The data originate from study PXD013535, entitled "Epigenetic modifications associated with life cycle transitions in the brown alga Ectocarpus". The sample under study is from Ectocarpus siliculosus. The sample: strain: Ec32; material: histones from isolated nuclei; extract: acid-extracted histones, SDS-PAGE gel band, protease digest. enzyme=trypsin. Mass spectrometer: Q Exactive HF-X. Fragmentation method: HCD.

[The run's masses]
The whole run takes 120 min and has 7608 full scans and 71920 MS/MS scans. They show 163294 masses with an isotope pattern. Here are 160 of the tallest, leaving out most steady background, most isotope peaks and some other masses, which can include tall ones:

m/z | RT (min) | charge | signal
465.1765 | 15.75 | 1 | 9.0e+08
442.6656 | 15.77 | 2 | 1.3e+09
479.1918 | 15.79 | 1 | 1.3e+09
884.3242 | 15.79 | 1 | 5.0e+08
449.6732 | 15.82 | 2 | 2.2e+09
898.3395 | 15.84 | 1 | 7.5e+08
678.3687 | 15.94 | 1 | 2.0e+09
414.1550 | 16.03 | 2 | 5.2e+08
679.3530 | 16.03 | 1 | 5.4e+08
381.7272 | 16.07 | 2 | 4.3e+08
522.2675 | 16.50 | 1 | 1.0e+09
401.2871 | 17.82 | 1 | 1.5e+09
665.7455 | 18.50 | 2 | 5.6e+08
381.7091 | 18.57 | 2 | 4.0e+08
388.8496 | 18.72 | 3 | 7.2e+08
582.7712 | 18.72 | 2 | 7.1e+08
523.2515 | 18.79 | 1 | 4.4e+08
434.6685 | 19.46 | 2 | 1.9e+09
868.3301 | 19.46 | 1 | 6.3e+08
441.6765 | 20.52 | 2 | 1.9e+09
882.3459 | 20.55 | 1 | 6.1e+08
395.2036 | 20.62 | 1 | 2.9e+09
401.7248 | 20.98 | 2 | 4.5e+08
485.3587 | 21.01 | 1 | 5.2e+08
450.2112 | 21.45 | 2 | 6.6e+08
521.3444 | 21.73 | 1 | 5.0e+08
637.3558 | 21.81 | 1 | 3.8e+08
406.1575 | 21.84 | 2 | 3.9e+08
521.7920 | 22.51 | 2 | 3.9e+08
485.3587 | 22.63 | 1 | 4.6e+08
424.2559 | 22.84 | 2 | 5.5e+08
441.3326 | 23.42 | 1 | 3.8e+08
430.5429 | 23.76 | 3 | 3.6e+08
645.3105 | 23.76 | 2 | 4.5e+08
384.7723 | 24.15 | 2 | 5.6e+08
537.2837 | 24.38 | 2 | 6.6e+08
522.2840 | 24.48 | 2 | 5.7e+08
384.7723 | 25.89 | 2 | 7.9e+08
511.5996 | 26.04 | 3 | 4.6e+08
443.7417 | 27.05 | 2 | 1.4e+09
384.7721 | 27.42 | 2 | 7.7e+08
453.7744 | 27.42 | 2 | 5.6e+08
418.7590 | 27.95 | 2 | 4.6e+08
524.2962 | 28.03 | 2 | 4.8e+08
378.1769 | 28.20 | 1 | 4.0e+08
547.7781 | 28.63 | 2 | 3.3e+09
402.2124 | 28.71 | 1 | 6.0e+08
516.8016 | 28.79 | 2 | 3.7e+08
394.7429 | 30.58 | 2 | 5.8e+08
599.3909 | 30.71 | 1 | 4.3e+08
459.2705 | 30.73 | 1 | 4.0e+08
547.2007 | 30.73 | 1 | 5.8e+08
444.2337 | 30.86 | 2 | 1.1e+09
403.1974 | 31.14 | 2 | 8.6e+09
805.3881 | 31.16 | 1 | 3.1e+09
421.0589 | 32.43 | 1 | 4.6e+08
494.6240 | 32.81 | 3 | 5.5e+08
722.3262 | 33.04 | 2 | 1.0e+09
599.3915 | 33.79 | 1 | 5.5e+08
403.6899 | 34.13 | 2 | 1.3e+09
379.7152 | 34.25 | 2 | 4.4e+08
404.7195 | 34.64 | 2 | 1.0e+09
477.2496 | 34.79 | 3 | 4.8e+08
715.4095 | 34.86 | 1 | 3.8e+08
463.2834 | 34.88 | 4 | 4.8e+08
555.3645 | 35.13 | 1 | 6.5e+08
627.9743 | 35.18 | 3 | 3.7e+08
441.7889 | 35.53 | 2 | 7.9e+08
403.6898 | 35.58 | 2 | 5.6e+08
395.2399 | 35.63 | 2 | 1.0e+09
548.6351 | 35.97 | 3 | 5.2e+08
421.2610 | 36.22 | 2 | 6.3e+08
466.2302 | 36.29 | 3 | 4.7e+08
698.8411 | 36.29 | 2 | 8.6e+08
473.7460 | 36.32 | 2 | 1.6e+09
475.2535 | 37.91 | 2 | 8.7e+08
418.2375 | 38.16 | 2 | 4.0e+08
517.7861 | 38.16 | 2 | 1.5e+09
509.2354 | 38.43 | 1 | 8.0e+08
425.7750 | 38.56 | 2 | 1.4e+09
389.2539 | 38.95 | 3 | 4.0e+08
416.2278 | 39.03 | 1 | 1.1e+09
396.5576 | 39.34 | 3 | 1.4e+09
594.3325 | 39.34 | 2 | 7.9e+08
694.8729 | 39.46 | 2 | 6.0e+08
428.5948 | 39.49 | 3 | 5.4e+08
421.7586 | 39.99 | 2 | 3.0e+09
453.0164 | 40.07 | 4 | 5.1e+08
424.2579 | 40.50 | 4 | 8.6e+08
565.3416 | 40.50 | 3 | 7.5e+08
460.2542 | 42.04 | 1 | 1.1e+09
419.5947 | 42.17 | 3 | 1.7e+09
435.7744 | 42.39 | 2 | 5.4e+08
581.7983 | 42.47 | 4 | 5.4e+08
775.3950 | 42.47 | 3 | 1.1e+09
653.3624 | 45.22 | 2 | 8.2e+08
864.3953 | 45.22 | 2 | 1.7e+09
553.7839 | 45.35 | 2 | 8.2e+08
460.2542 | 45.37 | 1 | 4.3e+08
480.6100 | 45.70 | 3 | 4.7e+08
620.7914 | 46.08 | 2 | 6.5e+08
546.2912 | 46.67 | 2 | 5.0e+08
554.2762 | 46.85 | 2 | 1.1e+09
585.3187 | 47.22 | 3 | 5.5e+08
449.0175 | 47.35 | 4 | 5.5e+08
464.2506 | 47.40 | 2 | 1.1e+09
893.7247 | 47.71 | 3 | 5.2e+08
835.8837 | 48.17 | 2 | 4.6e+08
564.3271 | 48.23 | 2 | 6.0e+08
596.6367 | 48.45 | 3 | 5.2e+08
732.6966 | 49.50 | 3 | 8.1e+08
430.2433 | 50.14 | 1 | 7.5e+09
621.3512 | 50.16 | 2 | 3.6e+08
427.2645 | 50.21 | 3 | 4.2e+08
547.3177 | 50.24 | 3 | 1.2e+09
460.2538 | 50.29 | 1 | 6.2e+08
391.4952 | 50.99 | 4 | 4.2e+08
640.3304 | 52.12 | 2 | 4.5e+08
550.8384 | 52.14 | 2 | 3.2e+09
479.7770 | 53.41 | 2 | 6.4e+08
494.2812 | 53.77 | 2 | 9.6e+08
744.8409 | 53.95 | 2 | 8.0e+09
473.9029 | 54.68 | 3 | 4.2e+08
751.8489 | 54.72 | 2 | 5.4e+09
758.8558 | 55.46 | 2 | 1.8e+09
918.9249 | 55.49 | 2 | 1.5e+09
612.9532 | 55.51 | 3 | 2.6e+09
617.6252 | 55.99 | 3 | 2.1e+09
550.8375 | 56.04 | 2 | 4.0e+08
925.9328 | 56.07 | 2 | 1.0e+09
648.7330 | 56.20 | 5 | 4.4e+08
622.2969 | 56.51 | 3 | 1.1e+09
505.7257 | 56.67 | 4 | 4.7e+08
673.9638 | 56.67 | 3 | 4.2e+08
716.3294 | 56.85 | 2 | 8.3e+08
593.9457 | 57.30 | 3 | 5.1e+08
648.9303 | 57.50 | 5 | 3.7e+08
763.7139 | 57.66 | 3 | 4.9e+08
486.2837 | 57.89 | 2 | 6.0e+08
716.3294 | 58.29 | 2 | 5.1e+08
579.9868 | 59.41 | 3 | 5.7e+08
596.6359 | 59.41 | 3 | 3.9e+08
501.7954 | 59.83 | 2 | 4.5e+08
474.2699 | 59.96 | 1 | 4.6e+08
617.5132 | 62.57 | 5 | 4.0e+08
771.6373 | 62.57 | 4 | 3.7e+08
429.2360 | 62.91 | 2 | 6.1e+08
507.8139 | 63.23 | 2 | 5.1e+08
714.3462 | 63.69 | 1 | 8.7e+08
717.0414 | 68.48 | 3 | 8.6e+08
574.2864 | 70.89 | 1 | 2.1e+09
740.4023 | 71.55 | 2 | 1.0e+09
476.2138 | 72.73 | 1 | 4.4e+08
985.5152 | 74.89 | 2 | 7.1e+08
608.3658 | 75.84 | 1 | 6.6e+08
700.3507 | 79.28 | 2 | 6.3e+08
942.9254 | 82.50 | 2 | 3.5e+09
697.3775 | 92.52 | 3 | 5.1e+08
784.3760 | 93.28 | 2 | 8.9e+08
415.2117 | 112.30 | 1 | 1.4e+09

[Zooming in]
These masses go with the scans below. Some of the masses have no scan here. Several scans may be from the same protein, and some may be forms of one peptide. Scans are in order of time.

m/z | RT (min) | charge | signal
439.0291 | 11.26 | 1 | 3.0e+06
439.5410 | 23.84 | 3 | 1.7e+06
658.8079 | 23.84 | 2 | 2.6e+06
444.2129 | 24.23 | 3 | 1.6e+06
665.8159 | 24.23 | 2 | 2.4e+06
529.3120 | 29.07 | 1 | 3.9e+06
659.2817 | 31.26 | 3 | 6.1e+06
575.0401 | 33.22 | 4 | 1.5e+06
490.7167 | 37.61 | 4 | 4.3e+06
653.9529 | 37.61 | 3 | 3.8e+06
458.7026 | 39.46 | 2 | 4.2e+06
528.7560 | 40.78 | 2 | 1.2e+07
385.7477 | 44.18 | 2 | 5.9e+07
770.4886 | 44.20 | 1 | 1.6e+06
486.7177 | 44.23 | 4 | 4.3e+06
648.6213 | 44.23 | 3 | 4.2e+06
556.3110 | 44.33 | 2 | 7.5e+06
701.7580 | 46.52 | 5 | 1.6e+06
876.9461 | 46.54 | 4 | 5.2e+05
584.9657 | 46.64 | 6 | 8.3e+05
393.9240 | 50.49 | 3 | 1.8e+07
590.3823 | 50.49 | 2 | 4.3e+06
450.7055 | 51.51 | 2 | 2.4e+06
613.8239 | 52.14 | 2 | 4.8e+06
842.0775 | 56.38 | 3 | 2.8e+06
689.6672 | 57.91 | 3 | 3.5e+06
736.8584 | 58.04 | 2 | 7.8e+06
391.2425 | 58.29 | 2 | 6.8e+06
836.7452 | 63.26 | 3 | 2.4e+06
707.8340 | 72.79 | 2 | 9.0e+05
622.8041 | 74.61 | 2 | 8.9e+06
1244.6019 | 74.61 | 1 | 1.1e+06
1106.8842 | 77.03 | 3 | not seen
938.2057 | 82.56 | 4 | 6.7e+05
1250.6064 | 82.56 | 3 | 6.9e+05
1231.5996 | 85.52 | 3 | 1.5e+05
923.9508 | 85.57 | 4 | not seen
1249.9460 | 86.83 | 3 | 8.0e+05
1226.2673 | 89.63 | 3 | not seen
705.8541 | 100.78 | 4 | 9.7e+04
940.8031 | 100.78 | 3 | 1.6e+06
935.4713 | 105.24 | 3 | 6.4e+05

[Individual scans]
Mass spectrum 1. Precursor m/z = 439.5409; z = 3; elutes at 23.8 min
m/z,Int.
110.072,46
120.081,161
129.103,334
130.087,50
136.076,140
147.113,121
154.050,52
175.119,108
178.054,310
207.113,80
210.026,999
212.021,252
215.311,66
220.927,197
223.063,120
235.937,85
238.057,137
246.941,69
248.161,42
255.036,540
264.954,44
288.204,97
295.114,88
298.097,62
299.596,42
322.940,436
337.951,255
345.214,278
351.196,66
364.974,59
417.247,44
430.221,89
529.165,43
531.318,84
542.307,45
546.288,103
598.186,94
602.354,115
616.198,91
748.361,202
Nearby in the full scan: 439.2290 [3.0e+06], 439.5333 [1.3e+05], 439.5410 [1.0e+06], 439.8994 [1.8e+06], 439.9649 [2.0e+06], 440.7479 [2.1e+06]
Likeliest peptide: C(cam)HC(cam)ASVASVPTK
Confidence: 0.99
Ions assigned: H immonium (110.07) | y1-H2O (129.10) | y1-NH3 (130.09) | y1 (147.11) | y2 (248.16) | b2 (298.10) | b5-H2O 2+ (299.60) | y3 (345.21) | b4 (529.17) | y5 (531.32) | b5-H2O (598.19) | y6 (602.35) | b5 (616.20)

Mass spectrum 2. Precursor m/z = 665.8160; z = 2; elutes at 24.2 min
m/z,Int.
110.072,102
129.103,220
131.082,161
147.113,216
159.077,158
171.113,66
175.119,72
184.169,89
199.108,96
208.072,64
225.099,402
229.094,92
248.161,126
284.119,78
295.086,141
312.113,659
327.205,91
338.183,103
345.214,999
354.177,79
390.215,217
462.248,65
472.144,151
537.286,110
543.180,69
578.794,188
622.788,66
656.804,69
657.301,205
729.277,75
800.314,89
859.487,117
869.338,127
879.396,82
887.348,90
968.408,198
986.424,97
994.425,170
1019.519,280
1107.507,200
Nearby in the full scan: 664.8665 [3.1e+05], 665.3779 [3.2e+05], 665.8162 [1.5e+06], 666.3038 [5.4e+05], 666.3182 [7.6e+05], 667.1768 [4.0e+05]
Against scan 1, the neutral mass is about 14.02 Da heavier. Shared peaks include scan 1's y1, y2 and y3. Shifted by that mass: scan 1's b2 to 312.11, b4 to 543.18.
Likeliest peptide: C(pam)HC(cam)ASVASVPTK
Confidence: 0.90
Ions assigned: H immonium (110.07) | y1-H2O (129.10) | int(AS-CO) (131.08) | y1 (147.11) | int(AS) (159.08) | int(VA) (171.11) | int(PT) (199.11) | y2 (248.16) | a2 (284.12) | b2 (312.11) | y3-H2O (327.21) | y3 (345.21) | b3 (472.14) | b4 (543.18) | y11 2+ (578.79) | precursor-H2O 2+ (656.80) | precursor-NH3 2+ (657.30) | b6 (729.28) | b7 (800.31) | y9 (859.49) | b8-H2O (869.34) | b8 (887.35) | b9-H2O (968.41) | b9 (986.42) | y10 (1019.52)

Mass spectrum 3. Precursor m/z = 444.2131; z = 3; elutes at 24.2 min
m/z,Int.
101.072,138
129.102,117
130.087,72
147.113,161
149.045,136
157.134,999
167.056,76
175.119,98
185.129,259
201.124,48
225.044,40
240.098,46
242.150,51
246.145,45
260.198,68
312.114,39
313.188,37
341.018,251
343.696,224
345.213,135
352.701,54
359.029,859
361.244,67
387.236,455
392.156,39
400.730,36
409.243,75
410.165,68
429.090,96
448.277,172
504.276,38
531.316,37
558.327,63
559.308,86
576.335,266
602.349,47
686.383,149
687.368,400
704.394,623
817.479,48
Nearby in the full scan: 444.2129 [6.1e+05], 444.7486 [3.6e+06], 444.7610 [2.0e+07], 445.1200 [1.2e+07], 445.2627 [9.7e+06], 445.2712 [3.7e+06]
Likeliest peptide: C(pam)HC(cam)ASVASVPTK
Confidence: 0.40
Runners-up: something else (confidence 0.60)
Ions assigned: y1-H2O (129.10) | y1-NH3 (130.09) | y1 (147.11) | b2 (312.11) | y3 (345.21) | y5 (531.32) | y6 (602.35)

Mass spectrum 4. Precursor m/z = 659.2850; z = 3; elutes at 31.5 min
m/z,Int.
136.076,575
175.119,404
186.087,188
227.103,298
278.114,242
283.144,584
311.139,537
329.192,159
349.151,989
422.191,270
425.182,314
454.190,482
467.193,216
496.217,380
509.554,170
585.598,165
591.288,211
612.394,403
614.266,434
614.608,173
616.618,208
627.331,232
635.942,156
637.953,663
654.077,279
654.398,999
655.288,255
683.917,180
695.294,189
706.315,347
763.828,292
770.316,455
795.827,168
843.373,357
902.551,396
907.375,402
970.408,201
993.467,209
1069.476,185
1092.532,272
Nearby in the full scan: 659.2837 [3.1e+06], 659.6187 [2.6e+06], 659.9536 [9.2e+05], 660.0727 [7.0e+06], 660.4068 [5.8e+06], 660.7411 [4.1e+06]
Likeliest peptide: ASGGLHNDM(ox)AVHDFDM(ox)AR
Confidence: 0.90
Ions assigned: y1 (175.12) | y3-CH4SO (329.19) | y7-CH4SO 2+ (422.19) | y7 2+ (454.19) | y5-CH4SO (591.29) | precursor-CH4SO 3+ (637.95) | y5 (655.29) | y6-CH4SO (706.32) | y13-CH4SO 2+ (763.83) | y6 (770.32) | y13 2+ (795.83) | y7-CH4SO (843.37) | y7 (907.38) | b10 (970.41) | b11 (1069.48)

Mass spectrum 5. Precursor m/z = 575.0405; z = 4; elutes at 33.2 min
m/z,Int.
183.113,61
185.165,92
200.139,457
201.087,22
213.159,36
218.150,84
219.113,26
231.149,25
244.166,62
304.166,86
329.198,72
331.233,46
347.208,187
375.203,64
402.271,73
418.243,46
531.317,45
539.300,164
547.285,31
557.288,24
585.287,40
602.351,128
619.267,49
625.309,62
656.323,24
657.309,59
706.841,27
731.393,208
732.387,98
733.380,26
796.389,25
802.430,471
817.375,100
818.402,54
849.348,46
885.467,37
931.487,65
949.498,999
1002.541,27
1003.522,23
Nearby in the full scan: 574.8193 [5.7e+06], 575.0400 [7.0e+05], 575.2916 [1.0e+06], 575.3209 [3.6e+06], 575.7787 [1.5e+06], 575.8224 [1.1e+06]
Likeliest peptide: LKEAVTGGEVGDVHM(ox)M(ox)HIVSR
Confidence: 0.60
Runners-up: something else (confidence 0.40)
Ions assigned: y11-CH4SO 2+ (625.31) | y11 2+ (657.31) | y12 2+ (706.84) | b9 (885.47)
Probable second peptide in the scan: AKFAEAEALAK/2 at m/z 574.82, with b2 (200.14) | y2 (218.15) | y3 (331.23) | b3 (347.21) | y4 (402.27) | b4 (418.24) | y5 (531.32) | b5 (547.29) | y6 (602.35) | y7 (731.39) | y8 (802.43) | b8 (818.40) | b9 (931.49) | y9 (949.50)

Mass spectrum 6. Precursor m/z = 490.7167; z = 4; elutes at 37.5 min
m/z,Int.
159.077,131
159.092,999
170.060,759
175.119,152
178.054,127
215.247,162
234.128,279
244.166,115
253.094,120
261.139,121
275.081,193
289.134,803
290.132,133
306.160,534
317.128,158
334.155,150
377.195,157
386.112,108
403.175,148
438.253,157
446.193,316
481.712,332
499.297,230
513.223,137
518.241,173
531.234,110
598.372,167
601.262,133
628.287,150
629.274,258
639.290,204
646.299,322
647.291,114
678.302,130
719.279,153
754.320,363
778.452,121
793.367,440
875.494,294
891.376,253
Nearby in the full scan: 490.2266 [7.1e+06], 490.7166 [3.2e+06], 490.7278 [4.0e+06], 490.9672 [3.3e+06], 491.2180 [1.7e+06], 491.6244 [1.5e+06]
Compared with scan 4, the neutral mass is about 16.00 Da lighter. Recurring here: that scan's y1. Moved by the same mass, divided by the ion's charge: scan 4's y5 to 639.29, y6 to 754.32, y7 to 891.38, y7 2+ to 446.19.
Likeliest peptide: ASGGLHNDM(ox)AVHDFDMAR
Confidence: 0.90
Ions assigned: b2 (159.08) | y1 (175.12) | y3 (377.20) | y7 2+ (446.19) | y16 3+ (601.26) | y5 (639.29) | y6 (754.32) | y7 (891.38)

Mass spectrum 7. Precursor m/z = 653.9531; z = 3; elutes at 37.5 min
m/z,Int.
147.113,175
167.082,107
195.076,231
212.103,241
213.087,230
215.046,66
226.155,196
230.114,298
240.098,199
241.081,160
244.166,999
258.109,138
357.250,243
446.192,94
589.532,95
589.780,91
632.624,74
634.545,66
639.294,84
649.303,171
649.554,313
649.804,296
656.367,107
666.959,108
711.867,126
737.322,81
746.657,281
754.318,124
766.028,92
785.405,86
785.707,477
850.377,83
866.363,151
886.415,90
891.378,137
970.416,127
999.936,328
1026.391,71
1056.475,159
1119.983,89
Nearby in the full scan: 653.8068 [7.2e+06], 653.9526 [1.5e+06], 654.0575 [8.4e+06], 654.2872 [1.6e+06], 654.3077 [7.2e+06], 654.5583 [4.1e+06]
Same neutral mass as scan 6, in a different charge state and at about the same time. Recurring here: that scan's y5, y6, y7 and y7 2+.
Likeliest peptide: ASGGLHNDM(ox)AVHDFDMAR
Confidence: 0.60
Runners-up: something else (confidence 0.40)
Ions assigned: y7 2+ (446.19) | precursor-CH4SO 3+ (632.62) | y5 (639.29) | y6 (754.32) | y7 (891.38) | b10 (970.42)

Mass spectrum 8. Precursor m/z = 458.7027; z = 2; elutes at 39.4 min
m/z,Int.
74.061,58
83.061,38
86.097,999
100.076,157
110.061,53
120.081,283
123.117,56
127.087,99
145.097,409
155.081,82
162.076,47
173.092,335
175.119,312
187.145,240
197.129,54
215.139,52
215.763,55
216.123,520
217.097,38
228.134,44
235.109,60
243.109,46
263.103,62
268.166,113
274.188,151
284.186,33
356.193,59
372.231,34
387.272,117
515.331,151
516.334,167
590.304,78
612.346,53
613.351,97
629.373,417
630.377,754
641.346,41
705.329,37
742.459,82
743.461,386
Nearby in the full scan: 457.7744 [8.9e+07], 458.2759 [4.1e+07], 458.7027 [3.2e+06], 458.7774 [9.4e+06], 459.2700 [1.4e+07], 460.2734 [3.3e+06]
Likeliest peptide: FDANFM(ox)R
Confidence: 0.90
Ions assigned: F immonium (120.08) | y1 (175.12) | a2 (235.11) | b2 (263.10) | y5-CH4SO (590.30) | y6-CH4SO (705.33)
Probable second peptide in the scan: ATINQLVR/2 at m/z 457.77, with b2 (173.09) | y2 (274.19) | y3 (387.27) | y4 (515.33) | y5 (629.37) | y6 (742.46)

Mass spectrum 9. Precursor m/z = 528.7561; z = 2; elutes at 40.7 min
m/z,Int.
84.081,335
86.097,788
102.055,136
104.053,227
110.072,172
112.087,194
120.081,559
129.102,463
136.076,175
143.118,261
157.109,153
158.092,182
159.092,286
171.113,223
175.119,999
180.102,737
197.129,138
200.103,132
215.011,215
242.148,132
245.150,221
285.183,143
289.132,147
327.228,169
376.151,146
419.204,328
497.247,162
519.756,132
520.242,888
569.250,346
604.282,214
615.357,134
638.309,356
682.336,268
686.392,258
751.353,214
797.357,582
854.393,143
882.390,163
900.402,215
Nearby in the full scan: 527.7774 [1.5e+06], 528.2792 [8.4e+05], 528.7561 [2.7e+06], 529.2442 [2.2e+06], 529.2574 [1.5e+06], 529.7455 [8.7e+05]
Likeliest peptide: RFDANFMR
Confidence: 0.99
Ions assigned: M immonium (104.05) | R-NH3 immonium (112.09) | F immonium (120.08) | y1-H2O (157.11) | y1-NH3 (158.09) | y1 (175.12) | y2-NH3 (289.13) | b3 (419.20) | precursor-NH3 2+ (520.24) | b5 (604.28) | y5 (638.31) | b6 (751.35) | a7 (854.39) | b7 (882.39) | y7 (900.40)

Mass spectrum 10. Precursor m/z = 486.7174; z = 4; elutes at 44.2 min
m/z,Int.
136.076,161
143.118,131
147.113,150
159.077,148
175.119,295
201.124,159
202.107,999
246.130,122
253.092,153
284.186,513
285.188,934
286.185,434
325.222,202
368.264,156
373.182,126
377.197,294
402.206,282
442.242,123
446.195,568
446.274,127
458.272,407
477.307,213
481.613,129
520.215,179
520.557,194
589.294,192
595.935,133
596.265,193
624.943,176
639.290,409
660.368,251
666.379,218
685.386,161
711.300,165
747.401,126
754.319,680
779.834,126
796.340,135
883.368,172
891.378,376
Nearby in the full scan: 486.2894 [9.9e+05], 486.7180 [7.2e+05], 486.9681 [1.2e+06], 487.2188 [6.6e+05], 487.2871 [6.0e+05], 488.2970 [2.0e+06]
Against scan 6, this peptide measures about 16.00 Da lighter. The peaks in common include scan 6's b2, y1, y3, y5, y6, y7 and y7 2+. Moved by the same mass, divided by the ion's charge: that scan's y16 3+ to 595.94.
Likeliest peptide: ASGGLHNDMAVHDFDMAR
Confidence: 0.99
Ions assigned: b2 (159.08) | y1 (175.12) | y3 (377.20) | y7 2+ (446.20) | y16 3+ (595.94) | y16 3+ M+1 (596.27) | y17 3+ (624.94) | y5 (639.29) | y12 2+ (711.30) | y6 (754.32) | y13 2+ (779.83) | b9 (883.37) | y7 (891.38)

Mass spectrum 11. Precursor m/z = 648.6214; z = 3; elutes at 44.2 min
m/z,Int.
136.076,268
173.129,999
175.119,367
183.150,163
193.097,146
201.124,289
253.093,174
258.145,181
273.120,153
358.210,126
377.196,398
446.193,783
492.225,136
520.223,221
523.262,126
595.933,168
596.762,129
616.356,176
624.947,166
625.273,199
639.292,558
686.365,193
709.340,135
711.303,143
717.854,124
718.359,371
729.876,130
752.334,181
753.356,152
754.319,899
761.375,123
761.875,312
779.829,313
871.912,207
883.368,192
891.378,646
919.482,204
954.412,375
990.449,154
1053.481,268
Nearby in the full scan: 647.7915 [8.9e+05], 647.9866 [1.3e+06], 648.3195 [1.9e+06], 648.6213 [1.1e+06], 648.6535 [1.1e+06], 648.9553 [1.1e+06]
Same neutral mass as scan 10, in a different charge state and at about the same time. The peaks in common include scan 10's y5, y6, y7, y7 2+, y12 2+, y13 2+, y16 3+ and y17 3+.
Likeliest peptide: ASGGLHNDMAVHDFDMAR
Confidence: 0.99
Ions assigned: y1 (175.12) | int(HD) (253.09) | b4 (273.12) | y3 (377.20) | y7 2+ (446.19) | y4 (492.23) | b6 (523.26) | y16 3+ (595.93) | y10 2+ (596.76) | y17 3+ (624.95) | y5 (639.29) | y12 2+ (711.30) | b8 (752.33) | y6 (754.32) | y13 2+ (779.83) | b9 (883.37) | y7 (891.38) | b10 (954.41) | y8 (990.45) | b11 (1053.48)

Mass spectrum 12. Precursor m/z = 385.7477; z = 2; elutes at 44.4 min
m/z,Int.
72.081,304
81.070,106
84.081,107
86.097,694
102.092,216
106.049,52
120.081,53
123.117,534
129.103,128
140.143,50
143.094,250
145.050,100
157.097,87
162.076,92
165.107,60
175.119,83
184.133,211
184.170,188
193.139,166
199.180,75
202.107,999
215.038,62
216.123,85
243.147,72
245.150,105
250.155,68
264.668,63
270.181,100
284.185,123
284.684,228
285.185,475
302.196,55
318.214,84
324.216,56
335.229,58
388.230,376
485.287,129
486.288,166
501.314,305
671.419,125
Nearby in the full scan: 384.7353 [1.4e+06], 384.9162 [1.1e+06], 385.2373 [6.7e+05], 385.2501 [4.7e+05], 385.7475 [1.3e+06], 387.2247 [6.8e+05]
Likeliest peptide: VGIIGVGR
Confidence: 0.99
Ions assigned: V immonium (72.08) | L/I immonium (86.10) | a2 (129.10) | b2 (157.10) | y1 (175.12) | b3 (270.18) | y4 (388.23) | y5 (501.31) | y7 (671.42)

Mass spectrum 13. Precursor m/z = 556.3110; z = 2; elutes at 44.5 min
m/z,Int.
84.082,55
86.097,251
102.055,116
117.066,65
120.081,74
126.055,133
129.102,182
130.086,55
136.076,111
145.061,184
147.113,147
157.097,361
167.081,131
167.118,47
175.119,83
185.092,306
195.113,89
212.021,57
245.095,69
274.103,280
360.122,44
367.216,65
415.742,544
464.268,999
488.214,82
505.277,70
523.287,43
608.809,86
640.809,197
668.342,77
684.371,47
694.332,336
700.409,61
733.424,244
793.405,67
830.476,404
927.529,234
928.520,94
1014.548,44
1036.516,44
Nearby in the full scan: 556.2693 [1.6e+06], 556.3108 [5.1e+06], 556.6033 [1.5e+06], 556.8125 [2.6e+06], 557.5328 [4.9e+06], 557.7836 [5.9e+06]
Likeliest peptide: PSPPPVNYIK
Confidence: 0.99
Ions assigned: K-NH3 immonium (84.08) | L/I immonium (86.10) | y1-H2O (129.10) | y1-NH3 (130.09) | Y immonium (136.08) | y1 (147.11) | a2 (157.10) | b2-H2O (167.08) | int(PP-CO) (167.12) | b2 (185.09) | int(PP) (195.11) | y6 2+ (367.22) | y7 2+ (415.74) | y8 2+ (464.27) | int(PPPVN) (505.28) | int(PPPVNY) (668.34) | int(PPVNYI) (684.37) | y6 (733.42) | y7 (830.48) | y8 (927.53)

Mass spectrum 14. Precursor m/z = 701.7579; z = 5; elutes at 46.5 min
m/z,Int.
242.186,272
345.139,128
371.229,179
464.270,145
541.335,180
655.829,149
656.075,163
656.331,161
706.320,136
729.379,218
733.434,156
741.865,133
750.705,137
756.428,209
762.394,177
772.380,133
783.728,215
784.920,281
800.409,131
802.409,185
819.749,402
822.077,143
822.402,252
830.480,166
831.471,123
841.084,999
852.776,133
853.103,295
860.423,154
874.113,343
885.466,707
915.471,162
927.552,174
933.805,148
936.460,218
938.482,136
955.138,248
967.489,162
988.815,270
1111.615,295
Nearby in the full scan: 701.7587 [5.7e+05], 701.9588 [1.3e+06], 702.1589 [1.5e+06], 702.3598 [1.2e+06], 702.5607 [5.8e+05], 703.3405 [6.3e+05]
Compared with scan 13, the neutral mass is about 2393.15 Da heavier. The peaks in common include that scan's y6, y7 and y8 2+.
Likeliest peptide: LKEAVTGGEVGDVHM(ox)M(ox)HIVSRDPSPPPVNYIK
Confidence: 0.90
Ions assigned: b2 (242.19) | int(TGGE) (345.14) | b3 (371.23) | y8 2+ (464.27) | b5 (541.34) | y6 (733.43) | y19 3+ (750.71) | b8 (756.43) | y20 3+ (783.73) | y14 2+ (784.92) | y21 3+ (822.08) | y7 (830.48) | y22 3+ (841.08) | y23 3+ (874.11) | b9 (885.47) | y26 3+ (955.14) | y27 3+ (988.82) | y10 (1111.62)

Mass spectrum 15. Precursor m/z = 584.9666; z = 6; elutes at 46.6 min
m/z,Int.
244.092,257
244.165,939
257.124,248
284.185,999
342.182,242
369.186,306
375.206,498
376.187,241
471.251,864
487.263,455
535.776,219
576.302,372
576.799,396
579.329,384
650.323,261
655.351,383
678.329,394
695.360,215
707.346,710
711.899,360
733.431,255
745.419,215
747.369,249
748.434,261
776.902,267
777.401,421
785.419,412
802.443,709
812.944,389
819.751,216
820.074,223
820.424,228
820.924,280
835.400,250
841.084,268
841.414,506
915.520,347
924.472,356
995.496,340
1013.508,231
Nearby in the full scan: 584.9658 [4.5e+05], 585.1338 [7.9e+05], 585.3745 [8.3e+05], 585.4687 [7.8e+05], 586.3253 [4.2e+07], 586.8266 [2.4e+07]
Likeliest peptide: LKEAVTGGEVGDVHM(ox)M(ox)HIVSRDPSPPPVNYIK
Confidence: 0.60
Runners-up: something else (confidence 0.40)
Ions assigned: y6 (733.43) | y22 3+ (841.08) | y22 3+ M+1 (841.41)

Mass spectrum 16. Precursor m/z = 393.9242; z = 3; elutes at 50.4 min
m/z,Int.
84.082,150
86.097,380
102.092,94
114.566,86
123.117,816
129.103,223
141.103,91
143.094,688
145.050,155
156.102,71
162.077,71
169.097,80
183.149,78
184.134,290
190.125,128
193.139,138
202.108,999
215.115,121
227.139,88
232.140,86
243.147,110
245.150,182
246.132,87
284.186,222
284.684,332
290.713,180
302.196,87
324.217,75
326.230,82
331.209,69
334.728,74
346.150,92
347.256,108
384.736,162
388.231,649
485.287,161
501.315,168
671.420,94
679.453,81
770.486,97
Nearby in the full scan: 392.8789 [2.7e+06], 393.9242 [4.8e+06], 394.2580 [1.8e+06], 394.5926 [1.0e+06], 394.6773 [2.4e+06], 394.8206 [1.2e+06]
Relative to scan 12, this peptide measures about 409.27 Da heavier. Shared peaks include scan 12's y4, y5 and y7. Moved by the same mass: that scan's b3 to 679.45 (b7 here).
Likeliest peptide: APLKVGIIGVGR
Confidence: 0.99
Ions assigned: K-NH3 immonium (84.08) | L/I immonium (86.10) | a2 (141.10) | b2 (169.10) | y2-NH3 (215.12) | y2 (232.14) | y3 (331.21) | y4 (388.23) | y5 (501.32) | y7 (671.42) | b7 (679.45) | y8 (770.49)

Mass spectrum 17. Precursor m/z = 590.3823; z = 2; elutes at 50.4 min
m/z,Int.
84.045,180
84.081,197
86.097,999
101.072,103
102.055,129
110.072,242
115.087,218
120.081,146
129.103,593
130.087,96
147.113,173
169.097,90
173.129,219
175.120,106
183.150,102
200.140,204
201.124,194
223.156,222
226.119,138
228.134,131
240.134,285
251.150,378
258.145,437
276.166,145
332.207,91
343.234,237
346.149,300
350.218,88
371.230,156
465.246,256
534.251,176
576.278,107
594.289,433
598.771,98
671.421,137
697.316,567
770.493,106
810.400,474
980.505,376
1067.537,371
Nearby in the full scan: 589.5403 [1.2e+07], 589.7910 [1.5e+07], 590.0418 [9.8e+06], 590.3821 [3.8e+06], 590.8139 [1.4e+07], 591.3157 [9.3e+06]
Same neutral mass as scan 16, in a different charge state and at about the same time. The peaks in common include scan 16's b2, y7 and y8.
Likeliest peptide: APLKVGIIGVGR
Confidence: 0.90
Ions assigned: K-NH3 immonium (84.08) | L/I immonium (86.10) | b2 (169.10) | y1 (175.12) | y7 (671.42) | y8 (770.49)
Probable second peptide in the scan: ISGLIYEETR/2 at m/z 590.81, with b2 (201.12) | b3 (258.15) | y2 (276.17) | b4 (371.23) | y4 (534.25) | y5 (697.32) | y6 (810.40) | y8 (980.51) | y9 (1067.54)

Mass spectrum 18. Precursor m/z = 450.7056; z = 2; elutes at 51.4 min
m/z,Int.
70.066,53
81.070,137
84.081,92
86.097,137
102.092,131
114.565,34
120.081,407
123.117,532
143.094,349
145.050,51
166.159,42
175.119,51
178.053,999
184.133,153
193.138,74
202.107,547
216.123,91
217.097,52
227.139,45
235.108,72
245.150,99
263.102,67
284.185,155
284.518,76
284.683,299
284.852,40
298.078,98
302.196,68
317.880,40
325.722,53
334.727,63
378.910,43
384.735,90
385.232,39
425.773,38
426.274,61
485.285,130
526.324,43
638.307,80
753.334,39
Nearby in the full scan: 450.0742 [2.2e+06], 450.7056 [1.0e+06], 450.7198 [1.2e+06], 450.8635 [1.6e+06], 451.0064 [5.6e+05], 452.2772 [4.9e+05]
Relative to scan 9, this peptide measures about 156.10 Da lighter. Recurring here: that scan's y1 and y5. Moved by the same mass: that scan's b3 to 263.10 (b2 here).
Likeliest peptide: FDANFMR
Confidence: 0.90
Ions assigned: F immonium (120.08) | y1 (175.12) | a2 (235.11) | b2 (263.10) | y5 (638.31) | y6 (753.33)

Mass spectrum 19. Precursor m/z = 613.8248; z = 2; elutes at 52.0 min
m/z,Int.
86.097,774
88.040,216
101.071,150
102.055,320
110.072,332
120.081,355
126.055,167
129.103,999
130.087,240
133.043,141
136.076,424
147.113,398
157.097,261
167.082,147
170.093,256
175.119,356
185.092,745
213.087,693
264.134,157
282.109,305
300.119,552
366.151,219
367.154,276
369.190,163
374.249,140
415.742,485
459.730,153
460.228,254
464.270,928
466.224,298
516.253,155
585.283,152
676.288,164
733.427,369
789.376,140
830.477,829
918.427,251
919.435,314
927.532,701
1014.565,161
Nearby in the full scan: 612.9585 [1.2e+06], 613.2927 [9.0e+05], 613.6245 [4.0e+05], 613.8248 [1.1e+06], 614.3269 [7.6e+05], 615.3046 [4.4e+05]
Relative to scan 13, this peptide measures about 115.03 Da heavier. Shared peaks include that scan's y1, y6, y7, y7 2+, y8 and y8 2+. Moved by the same mass: scan 13's b2 to 300.12 (b3 here).
Likeliest peptide: DPSPPPVNYIK
Confidence: 0.99
Ions assigned: L/I immonium (86.10) | a1 (88.04) | y1-H2O (129.10) | y1-NH3 (130.09) | Y immonium (136.08) | y1 (147.11) | a2 (185.09) | b2 (213.09) | b3-H2O (282.11) | b3 (300.12) | y7 2+ (415.74) | y8 2+ (464.27) | y6 (733.43) | y7 (830.48) | y8 (927.53) | y9 (1014.57)

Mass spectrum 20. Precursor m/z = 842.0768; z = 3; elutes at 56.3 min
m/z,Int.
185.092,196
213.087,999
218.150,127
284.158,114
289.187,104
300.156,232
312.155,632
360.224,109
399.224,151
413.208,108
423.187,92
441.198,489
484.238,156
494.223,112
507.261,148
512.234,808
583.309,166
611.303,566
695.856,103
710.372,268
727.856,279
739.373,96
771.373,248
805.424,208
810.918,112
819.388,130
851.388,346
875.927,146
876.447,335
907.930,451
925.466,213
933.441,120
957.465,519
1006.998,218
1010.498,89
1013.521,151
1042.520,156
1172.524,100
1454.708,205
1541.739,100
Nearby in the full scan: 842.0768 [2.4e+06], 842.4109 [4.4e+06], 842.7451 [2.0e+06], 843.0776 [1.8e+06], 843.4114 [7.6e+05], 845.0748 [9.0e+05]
Likeliest peptide: PDVEAVVIC(cam)SPTDQHAGQIM(ox)AAAK
Confidence: 0.99
Ions assigned: a2 (185.09) | b2 (213.09) | y2 (218.15) | a3 (284.16) | y3 (289.19) | int(VEA) (300.16) | b3 (312.16) | y4 (360.22) | int(VEAV) (399.22) | b4-H2O (423.19) | b4 (441.20) | a5 (484.24) | b5-H2O (494.22) | y5 (507.26) | b5 (512.23) | a6 (583.31) | b6 (611.30) | y14-CH4SO 2+ (695.86) | b7 (710.37) | y14 2+ (727.86) | y15-CH4SO 2+ (739.37) | y15 2+ (771.37) | y8 (805.42) | y16-CH4SO 2+ (819.39) | y16 2+ (851.39) | y17-CH4SO 2+ (875.93) | y17 2+ (907.93) | y18-CH4SO 2+ (925.47) | y18 2+ (957.47) | y19 2+ (1007.00) | y10 (1013.52) | y20 2+ (1042.52) | y14 (1454.71) | y15 (1541.74)

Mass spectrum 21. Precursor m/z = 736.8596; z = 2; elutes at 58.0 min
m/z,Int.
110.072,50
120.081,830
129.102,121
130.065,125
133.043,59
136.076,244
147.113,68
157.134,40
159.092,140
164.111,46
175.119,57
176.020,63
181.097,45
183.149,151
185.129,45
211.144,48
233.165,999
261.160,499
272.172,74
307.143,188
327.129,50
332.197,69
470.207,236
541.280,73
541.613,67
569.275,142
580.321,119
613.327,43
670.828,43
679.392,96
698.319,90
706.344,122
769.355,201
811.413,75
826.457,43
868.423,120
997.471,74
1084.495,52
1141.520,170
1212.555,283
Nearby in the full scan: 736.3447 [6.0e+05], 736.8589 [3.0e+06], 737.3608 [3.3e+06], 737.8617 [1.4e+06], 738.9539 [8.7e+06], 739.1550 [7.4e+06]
Likeliest peptide: FLAGSEVAEVYC(cam)K
Confidence: 0.99
Ions assigned: F immonium (120.08) | y1-H2O (129.10) | C(cam) immonium (133.04) | Y immonium (136.08) | y1 (147.11) | int(LA-CO) (157.13) | int(LA) (185.13) | a2 (233.17) | b2 (261.16) | y2 (307.14) | b3 (332.20) | y3 (470.21) | y4 (569.28) | y5 (698.32) | y6 (769.36) | y7 (868.42) | y8 (997.47) | y9 (1084.50) | y10 (1141.52) | y11 (1212.56)

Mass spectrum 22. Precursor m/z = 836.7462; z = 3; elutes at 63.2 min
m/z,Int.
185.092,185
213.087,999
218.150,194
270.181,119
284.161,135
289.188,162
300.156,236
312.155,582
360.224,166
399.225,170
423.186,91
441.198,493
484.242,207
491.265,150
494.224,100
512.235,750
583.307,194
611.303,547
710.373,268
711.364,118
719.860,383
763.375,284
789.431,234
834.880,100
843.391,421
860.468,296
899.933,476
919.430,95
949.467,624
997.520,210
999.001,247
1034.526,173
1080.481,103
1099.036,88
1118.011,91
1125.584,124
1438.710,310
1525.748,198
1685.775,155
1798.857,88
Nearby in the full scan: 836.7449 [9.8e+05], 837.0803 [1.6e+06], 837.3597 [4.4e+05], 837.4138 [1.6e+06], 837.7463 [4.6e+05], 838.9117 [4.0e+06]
Compared with scan 20, this peptide measures about 15.99 Da lighter. The peaks in common include that scan's b3, b4, b5, b6, b7, y2, y3 and y4. Moved by the same mass, divided by the ion's charge: scan 20's y5 to 491.27, y8 to 789.43, y10 to 997.52, y14 to 1438.71, y14 2+ to 719.86.
Likeliest peptide: PDVEAVVIC(cam)SPTDQHAGQIMAAAK
Confidence: 0.99
Ions assigned: a2 (185.09) | b2 (213.09) | y2 (218.15) | int(AVV) (270.18) | a3 (284.16) | y3 (289.19) | int(VEA) (300.16) | b3 (312.16) | y4 (360.22) | int(VEAV) (399.23) | b4-H2O (423.19) | b4 (441.20) | a5 (484.24) | y5 (491.27) | b5-H2O (494.22) | b5 (512.24) | a6 (583.31) | b6 (611.30) | b7 (710.37) | y14 2+ (719.86) | y15 2+ (763.38) | y8 (789.43) | y16-NH3 2+ (834.88) | y16 2+ (843.39) | y9 (860.47) | y17 2+ (899.93) | y18 2+ (949.47) | y10 (997.52) | y19 2+ (999.00) | y20 2+ (1034.53) | y21 2+ (1099.04) | y11 (1125.58) | y14 (1438.71) | y15 (1525.75) | y16 (1685.78) | y17 (1798.86)

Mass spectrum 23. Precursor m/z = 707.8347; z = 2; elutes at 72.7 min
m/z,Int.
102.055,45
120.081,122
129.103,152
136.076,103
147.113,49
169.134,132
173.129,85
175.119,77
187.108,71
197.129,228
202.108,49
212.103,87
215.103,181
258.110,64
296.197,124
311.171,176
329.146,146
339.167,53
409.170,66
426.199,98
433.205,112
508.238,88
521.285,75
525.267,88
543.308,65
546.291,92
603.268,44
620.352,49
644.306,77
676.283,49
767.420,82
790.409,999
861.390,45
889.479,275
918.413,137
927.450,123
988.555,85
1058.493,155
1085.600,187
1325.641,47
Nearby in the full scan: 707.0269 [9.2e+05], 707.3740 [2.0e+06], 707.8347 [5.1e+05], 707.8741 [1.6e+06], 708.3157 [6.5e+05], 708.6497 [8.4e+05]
Likeliest peptide: EAGVMC(cam)FVAFQR
Confidence: 0.99
Ions assigned: a1 (102.06) | F immonium (120.08) | y1 (175.12) | b3 (258.11) | b4-H2O (339.17) | y4 (521.29) | y5 (620.35) | y6 (767.42) | y7 (927.45) | y8 (1058.49)

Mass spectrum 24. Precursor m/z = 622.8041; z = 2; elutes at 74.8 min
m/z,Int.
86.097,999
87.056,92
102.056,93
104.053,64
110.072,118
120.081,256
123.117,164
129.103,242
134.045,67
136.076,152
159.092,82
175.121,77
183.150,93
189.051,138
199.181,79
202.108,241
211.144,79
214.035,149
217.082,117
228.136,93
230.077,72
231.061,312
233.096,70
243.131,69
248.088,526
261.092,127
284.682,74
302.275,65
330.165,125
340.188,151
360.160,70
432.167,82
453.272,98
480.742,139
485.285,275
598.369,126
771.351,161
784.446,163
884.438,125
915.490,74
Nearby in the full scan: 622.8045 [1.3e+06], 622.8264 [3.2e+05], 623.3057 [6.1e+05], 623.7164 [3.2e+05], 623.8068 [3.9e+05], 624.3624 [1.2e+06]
Likeliest peptide: TTNDPIELIND
Confidence: 0.99
Ions assigned: L/I immonium (86.10) | N immonium (87.06) | E immonium (102.06) | y1 (134.05) | y2-H2O (230.08) | y2-NH3 (231.06) | y2 (248.09) | int(PIE) (340.19) | b4 (432.17) | int(PIEL) (453.27) | b7 (771.35) | b8 (884.44)

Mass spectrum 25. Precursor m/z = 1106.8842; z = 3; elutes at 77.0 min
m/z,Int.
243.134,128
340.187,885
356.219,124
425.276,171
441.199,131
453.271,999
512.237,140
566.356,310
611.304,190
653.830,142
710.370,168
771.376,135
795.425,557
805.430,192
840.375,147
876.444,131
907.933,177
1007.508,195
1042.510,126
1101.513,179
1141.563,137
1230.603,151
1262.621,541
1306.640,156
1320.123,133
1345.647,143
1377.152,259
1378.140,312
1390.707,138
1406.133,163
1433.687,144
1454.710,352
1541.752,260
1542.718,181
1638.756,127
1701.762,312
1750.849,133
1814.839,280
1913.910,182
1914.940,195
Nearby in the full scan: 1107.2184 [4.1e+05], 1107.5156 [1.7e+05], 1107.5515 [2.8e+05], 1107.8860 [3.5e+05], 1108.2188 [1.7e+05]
Against scan 20, this peptide measures about 794.42 Da heavier. The peaks in common include that scan's y8, y14, y15, y15 2+, y17 2+ and y20 2+. Moved by the same mass: scan 20's b2 to 1007.51 (b9 here), b5 to 1306.64 (b12 here).
Likeliest peptide: PIELINDPDVEAVVIC(cam)SPTDQHAGQIM(ox)AAAK
Confidence: 0.99
Ions assigned: int(IE) (243.13) | b3 (340.19) | int(IEL) (356.22) | a4 (425.28) | int(PDVE) (441.20) | b4 (453.27) | int(PDVEA) (512.24) | b5 (566.36) | int(PDVEAV) (611.30) | y15 2+ (771.38) | b7 (795.43) | y8 (805.43) | y9 (876.44) | y17 2+ (907.93) | b9 (1007.51) | y20 2+ (1042.51) | y11 (1141.56) | y24 2+ (1262.62) | b12 (1306.64) | y25 2+ (1320.12) | y26 2+ (1377.15) | y14-CH4SO (1390.71) | y27 2+ (1433.69) | y14 (1454.71) | y15 (1541.75) | b29-NH3 2+ (1542.72) | y16 (1701.76) | y17-CH4SO (1750.85) | y17 (1814.84) | y18 (1913.91)

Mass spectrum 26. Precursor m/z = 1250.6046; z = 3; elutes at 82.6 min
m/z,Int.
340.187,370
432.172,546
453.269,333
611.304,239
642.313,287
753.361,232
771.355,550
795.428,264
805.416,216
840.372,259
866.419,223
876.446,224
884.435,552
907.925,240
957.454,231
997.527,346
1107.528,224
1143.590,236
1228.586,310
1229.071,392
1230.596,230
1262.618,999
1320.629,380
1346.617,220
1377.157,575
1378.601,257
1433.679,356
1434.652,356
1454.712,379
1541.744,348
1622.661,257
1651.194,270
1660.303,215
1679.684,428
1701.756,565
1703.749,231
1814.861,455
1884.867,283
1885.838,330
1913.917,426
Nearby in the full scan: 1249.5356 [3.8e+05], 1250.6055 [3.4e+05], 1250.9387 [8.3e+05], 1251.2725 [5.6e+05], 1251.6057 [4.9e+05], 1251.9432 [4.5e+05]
Compared with scan 25, this peptide measures about 431.16 Da heavier. Shared peaks include that scan's y15, y16, y17, y17 2+, y18, y24 2+, y26 2+ and y27 2+. Shifted by that mass: that scan's b3 to 771.36 (b7 here), b4 to 884.44 (b8 here), b5 to 997.53 (b9 here).
Likeliest peptide: TTNDPIELINDPDVEAVVIC(cam)SPTDQHAGQIM(ox)AAAK
Confidence: 0.90
Ions assigned: int(PIE) (340.19) | b4 (432.17) | int(PIEL) (453.27) | int(PDVEAV) (611.30) | b6 (642.31) | b7 (771.36) | y8 (805.42) | b8-H2O (866.42) | y9 (876.45) | b8 (884.44) | y17 2+ (907.93) | y18 2+ (957.45) | b9 (997.53) | y24 2+ (1262.62) | y26 2+ (1377.16) | y27 2+ (1433.68) | y14 (1454.71) | y15 (1541.74) | y16 (1701.76) | y17 (1814.86) | y18 (1913.92)

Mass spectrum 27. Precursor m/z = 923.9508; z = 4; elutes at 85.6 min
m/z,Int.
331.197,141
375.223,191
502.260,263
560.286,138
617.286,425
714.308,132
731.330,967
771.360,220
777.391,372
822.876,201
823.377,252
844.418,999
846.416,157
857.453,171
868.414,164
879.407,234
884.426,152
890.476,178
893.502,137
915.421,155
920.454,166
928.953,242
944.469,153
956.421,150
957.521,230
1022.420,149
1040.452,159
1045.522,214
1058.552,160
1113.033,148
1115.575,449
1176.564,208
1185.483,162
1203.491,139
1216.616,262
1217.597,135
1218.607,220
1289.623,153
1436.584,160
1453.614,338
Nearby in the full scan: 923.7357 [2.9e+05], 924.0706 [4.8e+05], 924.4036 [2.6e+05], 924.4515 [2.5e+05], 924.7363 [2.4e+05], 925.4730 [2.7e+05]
Relative to scan 26, the neutral mass is about 57.02 Da lighter. Shared peaks include scan 26's b7 and b8. Moved by the same mass, divided by the ion's charge: scan 26's y17 2+ to 879.41, y18 2+ to 928.95.
Likeliest peptide: TTNDPIELINDPDVEAVVICSPTDQHAGQIM(ox)AAAK
Confidence: 0.60
Runners-up: something else (confidence 0.40)
Ions assigned: b7 (771.36) | y16 2+ (822.88) | y16 2+ M+1 (823.38) | y17 2+ (879.41) | b8 (884.43) | y18-NH3 2+ (920.45) | y18 2+ (928.95) | y23-H2O 2+ (1176.56)

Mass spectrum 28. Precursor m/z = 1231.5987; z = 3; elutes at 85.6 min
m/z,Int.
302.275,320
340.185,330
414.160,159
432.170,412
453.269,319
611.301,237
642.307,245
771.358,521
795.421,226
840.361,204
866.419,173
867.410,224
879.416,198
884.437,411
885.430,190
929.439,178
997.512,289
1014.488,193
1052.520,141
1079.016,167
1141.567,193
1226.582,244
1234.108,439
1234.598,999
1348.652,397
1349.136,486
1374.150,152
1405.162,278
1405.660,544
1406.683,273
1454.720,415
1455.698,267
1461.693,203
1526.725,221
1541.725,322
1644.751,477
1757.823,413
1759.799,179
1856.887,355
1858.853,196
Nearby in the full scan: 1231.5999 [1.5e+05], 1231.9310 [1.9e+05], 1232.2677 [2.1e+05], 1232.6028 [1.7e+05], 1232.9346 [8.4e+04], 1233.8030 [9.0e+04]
Compared with scan 26, the neutral mass is about 57.02 Da lighter. The peaks in common include that scan's b4, b6, b7, b8, b9, y14 and y15. Shifted by that mass, divided by the ion's charge: that scan's y16 to 1644.75, y17 to 1757.82, y17 2+ to 879.42, y18 to 1856.89, y24 2+ to 1234.11.
Likeliest peptide: TTNDPIELINDPDVEAVVICSPTDQHAGQIM(ox)AAAK
Confidence: 0.90
Ions assigned: int(PIE) (340.19) | b4-H2O (414.16) | b4 (432.17) | int(PIEL) (453.27) | int(PDVEAV) (611.30) | b6 (642.31) | b7 (771.36) | b8-H2O (866.42) | b8-NH3 (867.41) | y17 2+ (879.42) | b8 (884.44) | b9 (997.51) | y11 (1141.57) | b11 (1226.58) | y24 2+ (1234.11) | y26 2+ (1348.65) | y27 2+ (1405.16) | y27 2+ M+1 (1405.66) | y14 (1454.72) | y28 2+ (1461.69) | y15 (1541.73) | y16 (1644.75) | y17 (1757.82) | y18 (1856.89)

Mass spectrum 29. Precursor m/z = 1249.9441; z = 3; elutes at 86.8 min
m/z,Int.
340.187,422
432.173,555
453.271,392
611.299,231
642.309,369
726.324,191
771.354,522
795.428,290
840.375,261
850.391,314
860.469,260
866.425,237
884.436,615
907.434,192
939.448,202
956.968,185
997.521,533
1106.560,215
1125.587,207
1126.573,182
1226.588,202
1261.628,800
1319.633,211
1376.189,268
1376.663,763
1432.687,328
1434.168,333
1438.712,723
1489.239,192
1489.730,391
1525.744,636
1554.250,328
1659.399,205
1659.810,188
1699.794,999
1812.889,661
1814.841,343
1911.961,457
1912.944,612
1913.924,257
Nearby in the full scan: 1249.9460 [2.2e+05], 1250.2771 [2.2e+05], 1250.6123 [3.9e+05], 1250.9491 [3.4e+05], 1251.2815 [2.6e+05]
Likeliest peptide: TTNDPIELINDPDVEAVVIC(pam)SPTDQHAGQIMAAAK
Confidence: 0.40
Runners-up: something else (confidence 0.60)
Ions assigned: int(PIE) (340.19) | b4 (432.17) | int(PIEL) (453.27) | b6 (642.31) | b7 (771.35) | y16 2+ (850.39) | y9 (860.47) | b8-H2O (866.43) | b8 (884.44) | b9 (997.52) | y11 (1125.59) | b11 (1226.59) | y24 2+ (1261.63) | y27 2+ (1432.69) | y14 (1438.71) | y28 2+ (1489.24) | y28 2+ M+1 (1489.73) | y15 (1525.74) | y16 (1699.79) | y17 (1812.89) | y18 (1911.96)

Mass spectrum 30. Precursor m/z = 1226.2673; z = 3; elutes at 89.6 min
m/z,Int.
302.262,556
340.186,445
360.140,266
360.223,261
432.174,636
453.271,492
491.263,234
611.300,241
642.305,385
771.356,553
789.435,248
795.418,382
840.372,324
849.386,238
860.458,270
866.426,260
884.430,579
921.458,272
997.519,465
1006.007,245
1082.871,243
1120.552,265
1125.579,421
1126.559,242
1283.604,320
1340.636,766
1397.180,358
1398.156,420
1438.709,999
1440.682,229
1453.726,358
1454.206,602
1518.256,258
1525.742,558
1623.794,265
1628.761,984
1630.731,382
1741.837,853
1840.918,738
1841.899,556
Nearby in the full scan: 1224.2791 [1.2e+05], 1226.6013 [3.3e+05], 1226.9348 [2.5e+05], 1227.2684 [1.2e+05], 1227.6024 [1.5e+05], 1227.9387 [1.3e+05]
Relative to scan 28, the neutral mass is about 15.99 Da lighter. The peaks in common include scan 28's b4, b6, b7, b8 and b9. Shifted by that mass: that scan's y11 to 1125.58, y14 to 1438.71, y15 to 1525.74, y16 to 1628.76, y17 to 1741.84.
Likeliest peptide: TTNDPIELINDPDVEAVVICSPTDQHAGQIMAAAK
Confidence: 0.99
Ions assigned: int(PIE) (340.19) | y4 (360.22) | b4 (432.17) | int(PIEL) (453.27) | y5 (491.26) | int(PDVEAV) (611.30) | b6 (642.31) | b7 (771.36) | y8 (789.44) | y9 (860.46) | b8-H2O (866.43) | b8 (884.43) | b9 (997.52) | y20 2+ (1006.01) | y11 (1125.58) | y25 2+ (1283.60) | y26 2+ (1340.64) | y27 2+ (1397.18) | y14 (1438.71) | y28 2+ (1453.73) | y29 2+ (1518.26) | y15 (1525.74) | y16 (1628.76) | y17 (1741.84) | y18 (1840.92)

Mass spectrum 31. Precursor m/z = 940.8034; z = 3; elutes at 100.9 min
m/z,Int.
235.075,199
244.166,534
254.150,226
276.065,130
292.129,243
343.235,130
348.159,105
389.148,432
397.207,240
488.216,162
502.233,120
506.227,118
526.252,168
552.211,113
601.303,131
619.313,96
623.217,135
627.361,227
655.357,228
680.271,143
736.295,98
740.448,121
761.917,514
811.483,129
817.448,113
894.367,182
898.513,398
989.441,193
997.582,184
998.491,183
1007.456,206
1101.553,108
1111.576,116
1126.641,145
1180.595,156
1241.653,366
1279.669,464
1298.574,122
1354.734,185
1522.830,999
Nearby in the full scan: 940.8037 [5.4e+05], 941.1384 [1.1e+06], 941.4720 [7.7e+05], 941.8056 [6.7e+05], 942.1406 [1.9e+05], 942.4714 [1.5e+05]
Likeliest peptide: ATVSM(ox)IC(cam)DIYQPALDEVSAIFHVPK
Confidence: 0.99
Ions assigned: int(SM(ox)) (235.08) | y2 (244.17) | b3-H2O (254.15) | int(C(cam)D) (276.07) | int(YQ) (292.13) | y3 (343.24) | int(SM(ox)I) (348.16) | int(IC(cam)D) (389.15) | int(PALD) (397.21) | b5-H2O (488.22) | int(IC(cam)DI) (502.23) | b5 (506.23) | int(PALDE) (526.25) | int(C(cam)DIY) (552.21) | b6-H2O (601.30) | b6 (619.31) | y5 (627.36) | y6 (740.45) | y14 2+ (761.92) | y7 (811.48) | b8 (894.37) | y8 (898.51) | b9-H2O (989.44) | y9 (997.58) | b9 (1007.46) | y19 2+ (1101.55) | y11 (1241.65) | b11 (1298.57) | y12 (1354.73) | y14 (1522.83)

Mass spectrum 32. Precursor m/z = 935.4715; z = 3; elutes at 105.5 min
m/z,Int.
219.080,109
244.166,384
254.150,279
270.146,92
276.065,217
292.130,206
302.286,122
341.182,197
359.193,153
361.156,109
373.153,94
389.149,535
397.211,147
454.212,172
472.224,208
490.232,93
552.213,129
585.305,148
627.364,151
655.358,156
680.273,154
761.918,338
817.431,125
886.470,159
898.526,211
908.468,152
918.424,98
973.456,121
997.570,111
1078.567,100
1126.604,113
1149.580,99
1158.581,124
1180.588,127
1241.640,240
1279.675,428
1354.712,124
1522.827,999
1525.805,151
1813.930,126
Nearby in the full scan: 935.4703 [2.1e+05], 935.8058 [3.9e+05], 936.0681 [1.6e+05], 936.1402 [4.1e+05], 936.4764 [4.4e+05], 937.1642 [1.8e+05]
Compared with scan 31, this peptide measures about 16.00 Da lighter. Recurring here: scan 31's y2, y5, y8, y9, y11, y12, y14 and y14 2+. Shifted by that mass: scan 31's b5 to 490.23.
Likeliest peptide: ATVSMIC(cam)DIYQPALDEVSAIFHVPK
Confidence: 0.90
Ions assigned: int(SM) (219.08) | y2 (244.17) | b3-H2O (254.15) | int(C(cam)D) (276.07) | int(YQ) (292.13) | b4-H2O (341.18) | b4 (359.19) | int(IC(cam)D) (389.15) | int(PALD) (397.21) | b5-H2O (472.22) | b5 (490.23) | int(C(cam)DIY) (552.21) | b6-H2O (585.31) | y5 (627.36) | y14 2+ (761.92) | y15-NH3 2+ (817.43) | y8 (898.53) | b9-H2O (973.46) | y9 (997.57) | y10 (1126.60) | y20-NH3 2+ (1149.58) | y11 (1241.64) | y12 (1354.71) | y14 (1522.83) | y16 (1813.93)

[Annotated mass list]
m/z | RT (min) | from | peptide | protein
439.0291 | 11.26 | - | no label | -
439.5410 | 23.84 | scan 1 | C(cam)HC(cam)ASVASVPTK | Inositol 2-dehydrogenase (D8LIK6)
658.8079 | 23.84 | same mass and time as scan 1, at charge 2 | C(cam)HC(cam)ASVASVPTK | Inositol 2-dehydrogenase (D8LIK6)
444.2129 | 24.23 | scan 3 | C(pam)HC(cam)ASVASVPTK (only a guess) | Inositol 2-dehydrogenase (D8LIK6), if the peptide is right
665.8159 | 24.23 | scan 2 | C(pam)HC(cam)ASVASVPTK | Inositol 2-dehydrogenase (D8LIK6)
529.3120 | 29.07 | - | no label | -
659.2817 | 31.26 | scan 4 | ASGGLHNDM(ox)AVHDFDM(ox)AR | Inositol 2-dehydrogenase (D8LIK6)
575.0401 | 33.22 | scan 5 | LKEAVTGGEVGDVHM(ox)M(ox)HIVSR (uncertain) | Inositol 2-dehydrogenase (D8LIK6), if the peptide is right
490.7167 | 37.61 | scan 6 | ASGGLHNDM(ox)AVHDFDMAR | Inositol 2-dehydrogenase (D8LIK6)
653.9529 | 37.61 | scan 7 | ASGGLHNDM(ox)AVHDFDMAR (uncertain) | Inositol 2-dehydrogenase (D8LIK6), if the peptide is right
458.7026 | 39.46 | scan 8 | FDANFM(ox)R | Inositol 2-dehydrogenase (D8LIK6)
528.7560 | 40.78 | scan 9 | RFDANFMR | Inositol 2-dehydrogenase (D8LIK6)
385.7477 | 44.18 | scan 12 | VGIIGVGR | Inositol 2-dehydrogenase (D8LIK6)
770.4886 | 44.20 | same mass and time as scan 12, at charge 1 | VGIIGVGR | Inositol 2-dehydrogenase (D8LIK6)
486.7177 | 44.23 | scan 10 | ASGGLHNDMAVHDFDMAR | Inositol 2-dehydrogenase (D8LIK6)
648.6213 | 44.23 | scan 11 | ASGGLHNDMAVHDFDMAR | Inositol 2-dehydrogenase (D8LIK6)
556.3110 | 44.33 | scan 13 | PSPPPVNYIK | Inositol 2-dehydrogenase (D8LIK6)
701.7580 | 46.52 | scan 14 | LKEAVTGGEVGDVHM(ox)M(ox)HIVSRDPSPPPVNYIK | Inositol 2-dehydrogenase (D8LIK6)
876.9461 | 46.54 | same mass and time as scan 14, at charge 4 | LKEAVTGGEVGDVHM(ox)M(ox)HIVSRDPSPPPVNYIK | Inositol 2-dehydrogenase (D8LIK6)
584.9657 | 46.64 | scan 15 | LKEAVTGGEVGDVHM(ox)M(ox)HIVSRDPSPPPVNYIK (uncertain) | Inositol 2-dehydrogenase (D8LIK6), if the peptide is right
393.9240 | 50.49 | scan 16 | APLKVGIIGVGR | Inositol 2-dehydrogenase (D8LIK6)
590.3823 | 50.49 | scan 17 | APLKVGIIGVGR | Inositol 2-dehydrogenase (D8LIK6)
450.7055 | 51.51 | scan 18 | FDANFMR | Inositol 2-dehydrogenase (D8LIK6)
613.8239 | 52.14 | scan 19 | DPSPPPVNYIK | Inositol 2-dehydrogenase (D8LIK6)
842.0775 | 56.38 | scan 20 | PDVEAVVIC(cam)SPTDQHAGQIM(ox)AAAK | Inositol 2-dehydrogenase (D8LIK6)
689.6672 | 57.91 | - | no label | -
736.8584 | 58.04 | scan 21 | FLAGSEVAEVYC(cam)K | Inositol 2-dehydrogenase (D8LIK6)
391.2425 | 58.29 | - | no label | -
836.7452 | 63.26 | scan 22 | PDVEAVVIC(cam)SPTDQHAGQIMAAAK | Inositol 2-dehydrogenase (D8LIK6)
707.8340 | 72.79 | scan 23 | EAGVMC(cam)FVAFQR | Inositol 2-dehydrogenase (D8LIK6)
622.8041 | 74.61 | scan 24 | TTNDPIELIND | Inositol 2-dehydrogenase (D8LIK6)
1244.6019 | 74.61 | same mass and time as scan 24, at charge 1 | TTNDPIELIND | Inositol 2-dehydrogenase (D8LIK6)
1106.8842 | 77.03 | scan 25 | PIELINDPDVEAVVIC(cam)SPTDQHAGQIM(ox)AAAK | Inositol 2-dehydrogenase (D8LIK6)
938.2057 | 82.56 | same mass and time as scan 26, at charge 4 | TTNDPIELINDPDVEAVVIC(cam)SPTDQHAGQIM(ox)AAAK | Inositol 2-dehydrogenase (D8LIK6)
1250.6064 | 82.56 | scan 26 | TTNDPIELINDPDVEAVVIC(cam)SPTDQHAGQIM(ox)AAAK | Inositol 2-dehydrogenase (D8LIK6)
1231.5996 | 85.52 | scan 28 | TTNDPIELINDPDVEAVVICSPTDQHAGQIM(ox)AAAK | Inositol 2-dehydrogenase (D8LIK6)
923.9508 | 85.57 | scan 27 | TTNDPIELINDPDVEAVVICSPTDQHAGQIM(ox)AAAK (uncertain) | Inositol 2-dehydrogenase (D8LIK6), if the peptide is right
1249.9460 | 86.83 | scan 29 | TTNDPIELINDPDVEAVVIC(pam)SPTDQHAGQIMAAAK (only a guess) | Inositol 2-dehydrogenase (D8LIK6), if the peptide is right
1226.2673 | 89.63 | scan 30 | TTNDPIELINDPDVEAVVICSPTDQHAGQIMAAAK | Inositol 2-dehydrogenase (D8LIK6)
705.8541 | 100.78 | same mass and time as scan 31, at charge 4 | ATVSM(ox)IC(cam)DIYQPALDEVSAIFHVPK | Inositol 2-dehydrogenase (D8LIK6)
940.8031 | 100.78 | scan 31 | ATVSM(ox)IC(cam)DIYQPALDEVSAIFHVPK | Inositol 2-dehydrogenase (D8LIK6)
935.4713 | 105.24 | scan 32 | ATVSMIC(cam)DIYQPALDEVSAIFHVPK | Inositol 2-dehydrogenase (D8LIK6)

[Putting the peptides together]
- Scans 1, 2, 4, 6, 8, 9, 10, 11, 12, 13, 14, 16, 17, 18, 19, 20, 21, 22, 23, 24, 25, 26, 28, 30, 31 and 32: 16 peptides of Inositol 2-dehydrogenase (Esi_0022_0162, D8LIK6). These scans cover residues 2-13, 17-88 and 115-197 of its 337 residues. Scans 3, 5, 7, 15, 27 and 29 may belong here too.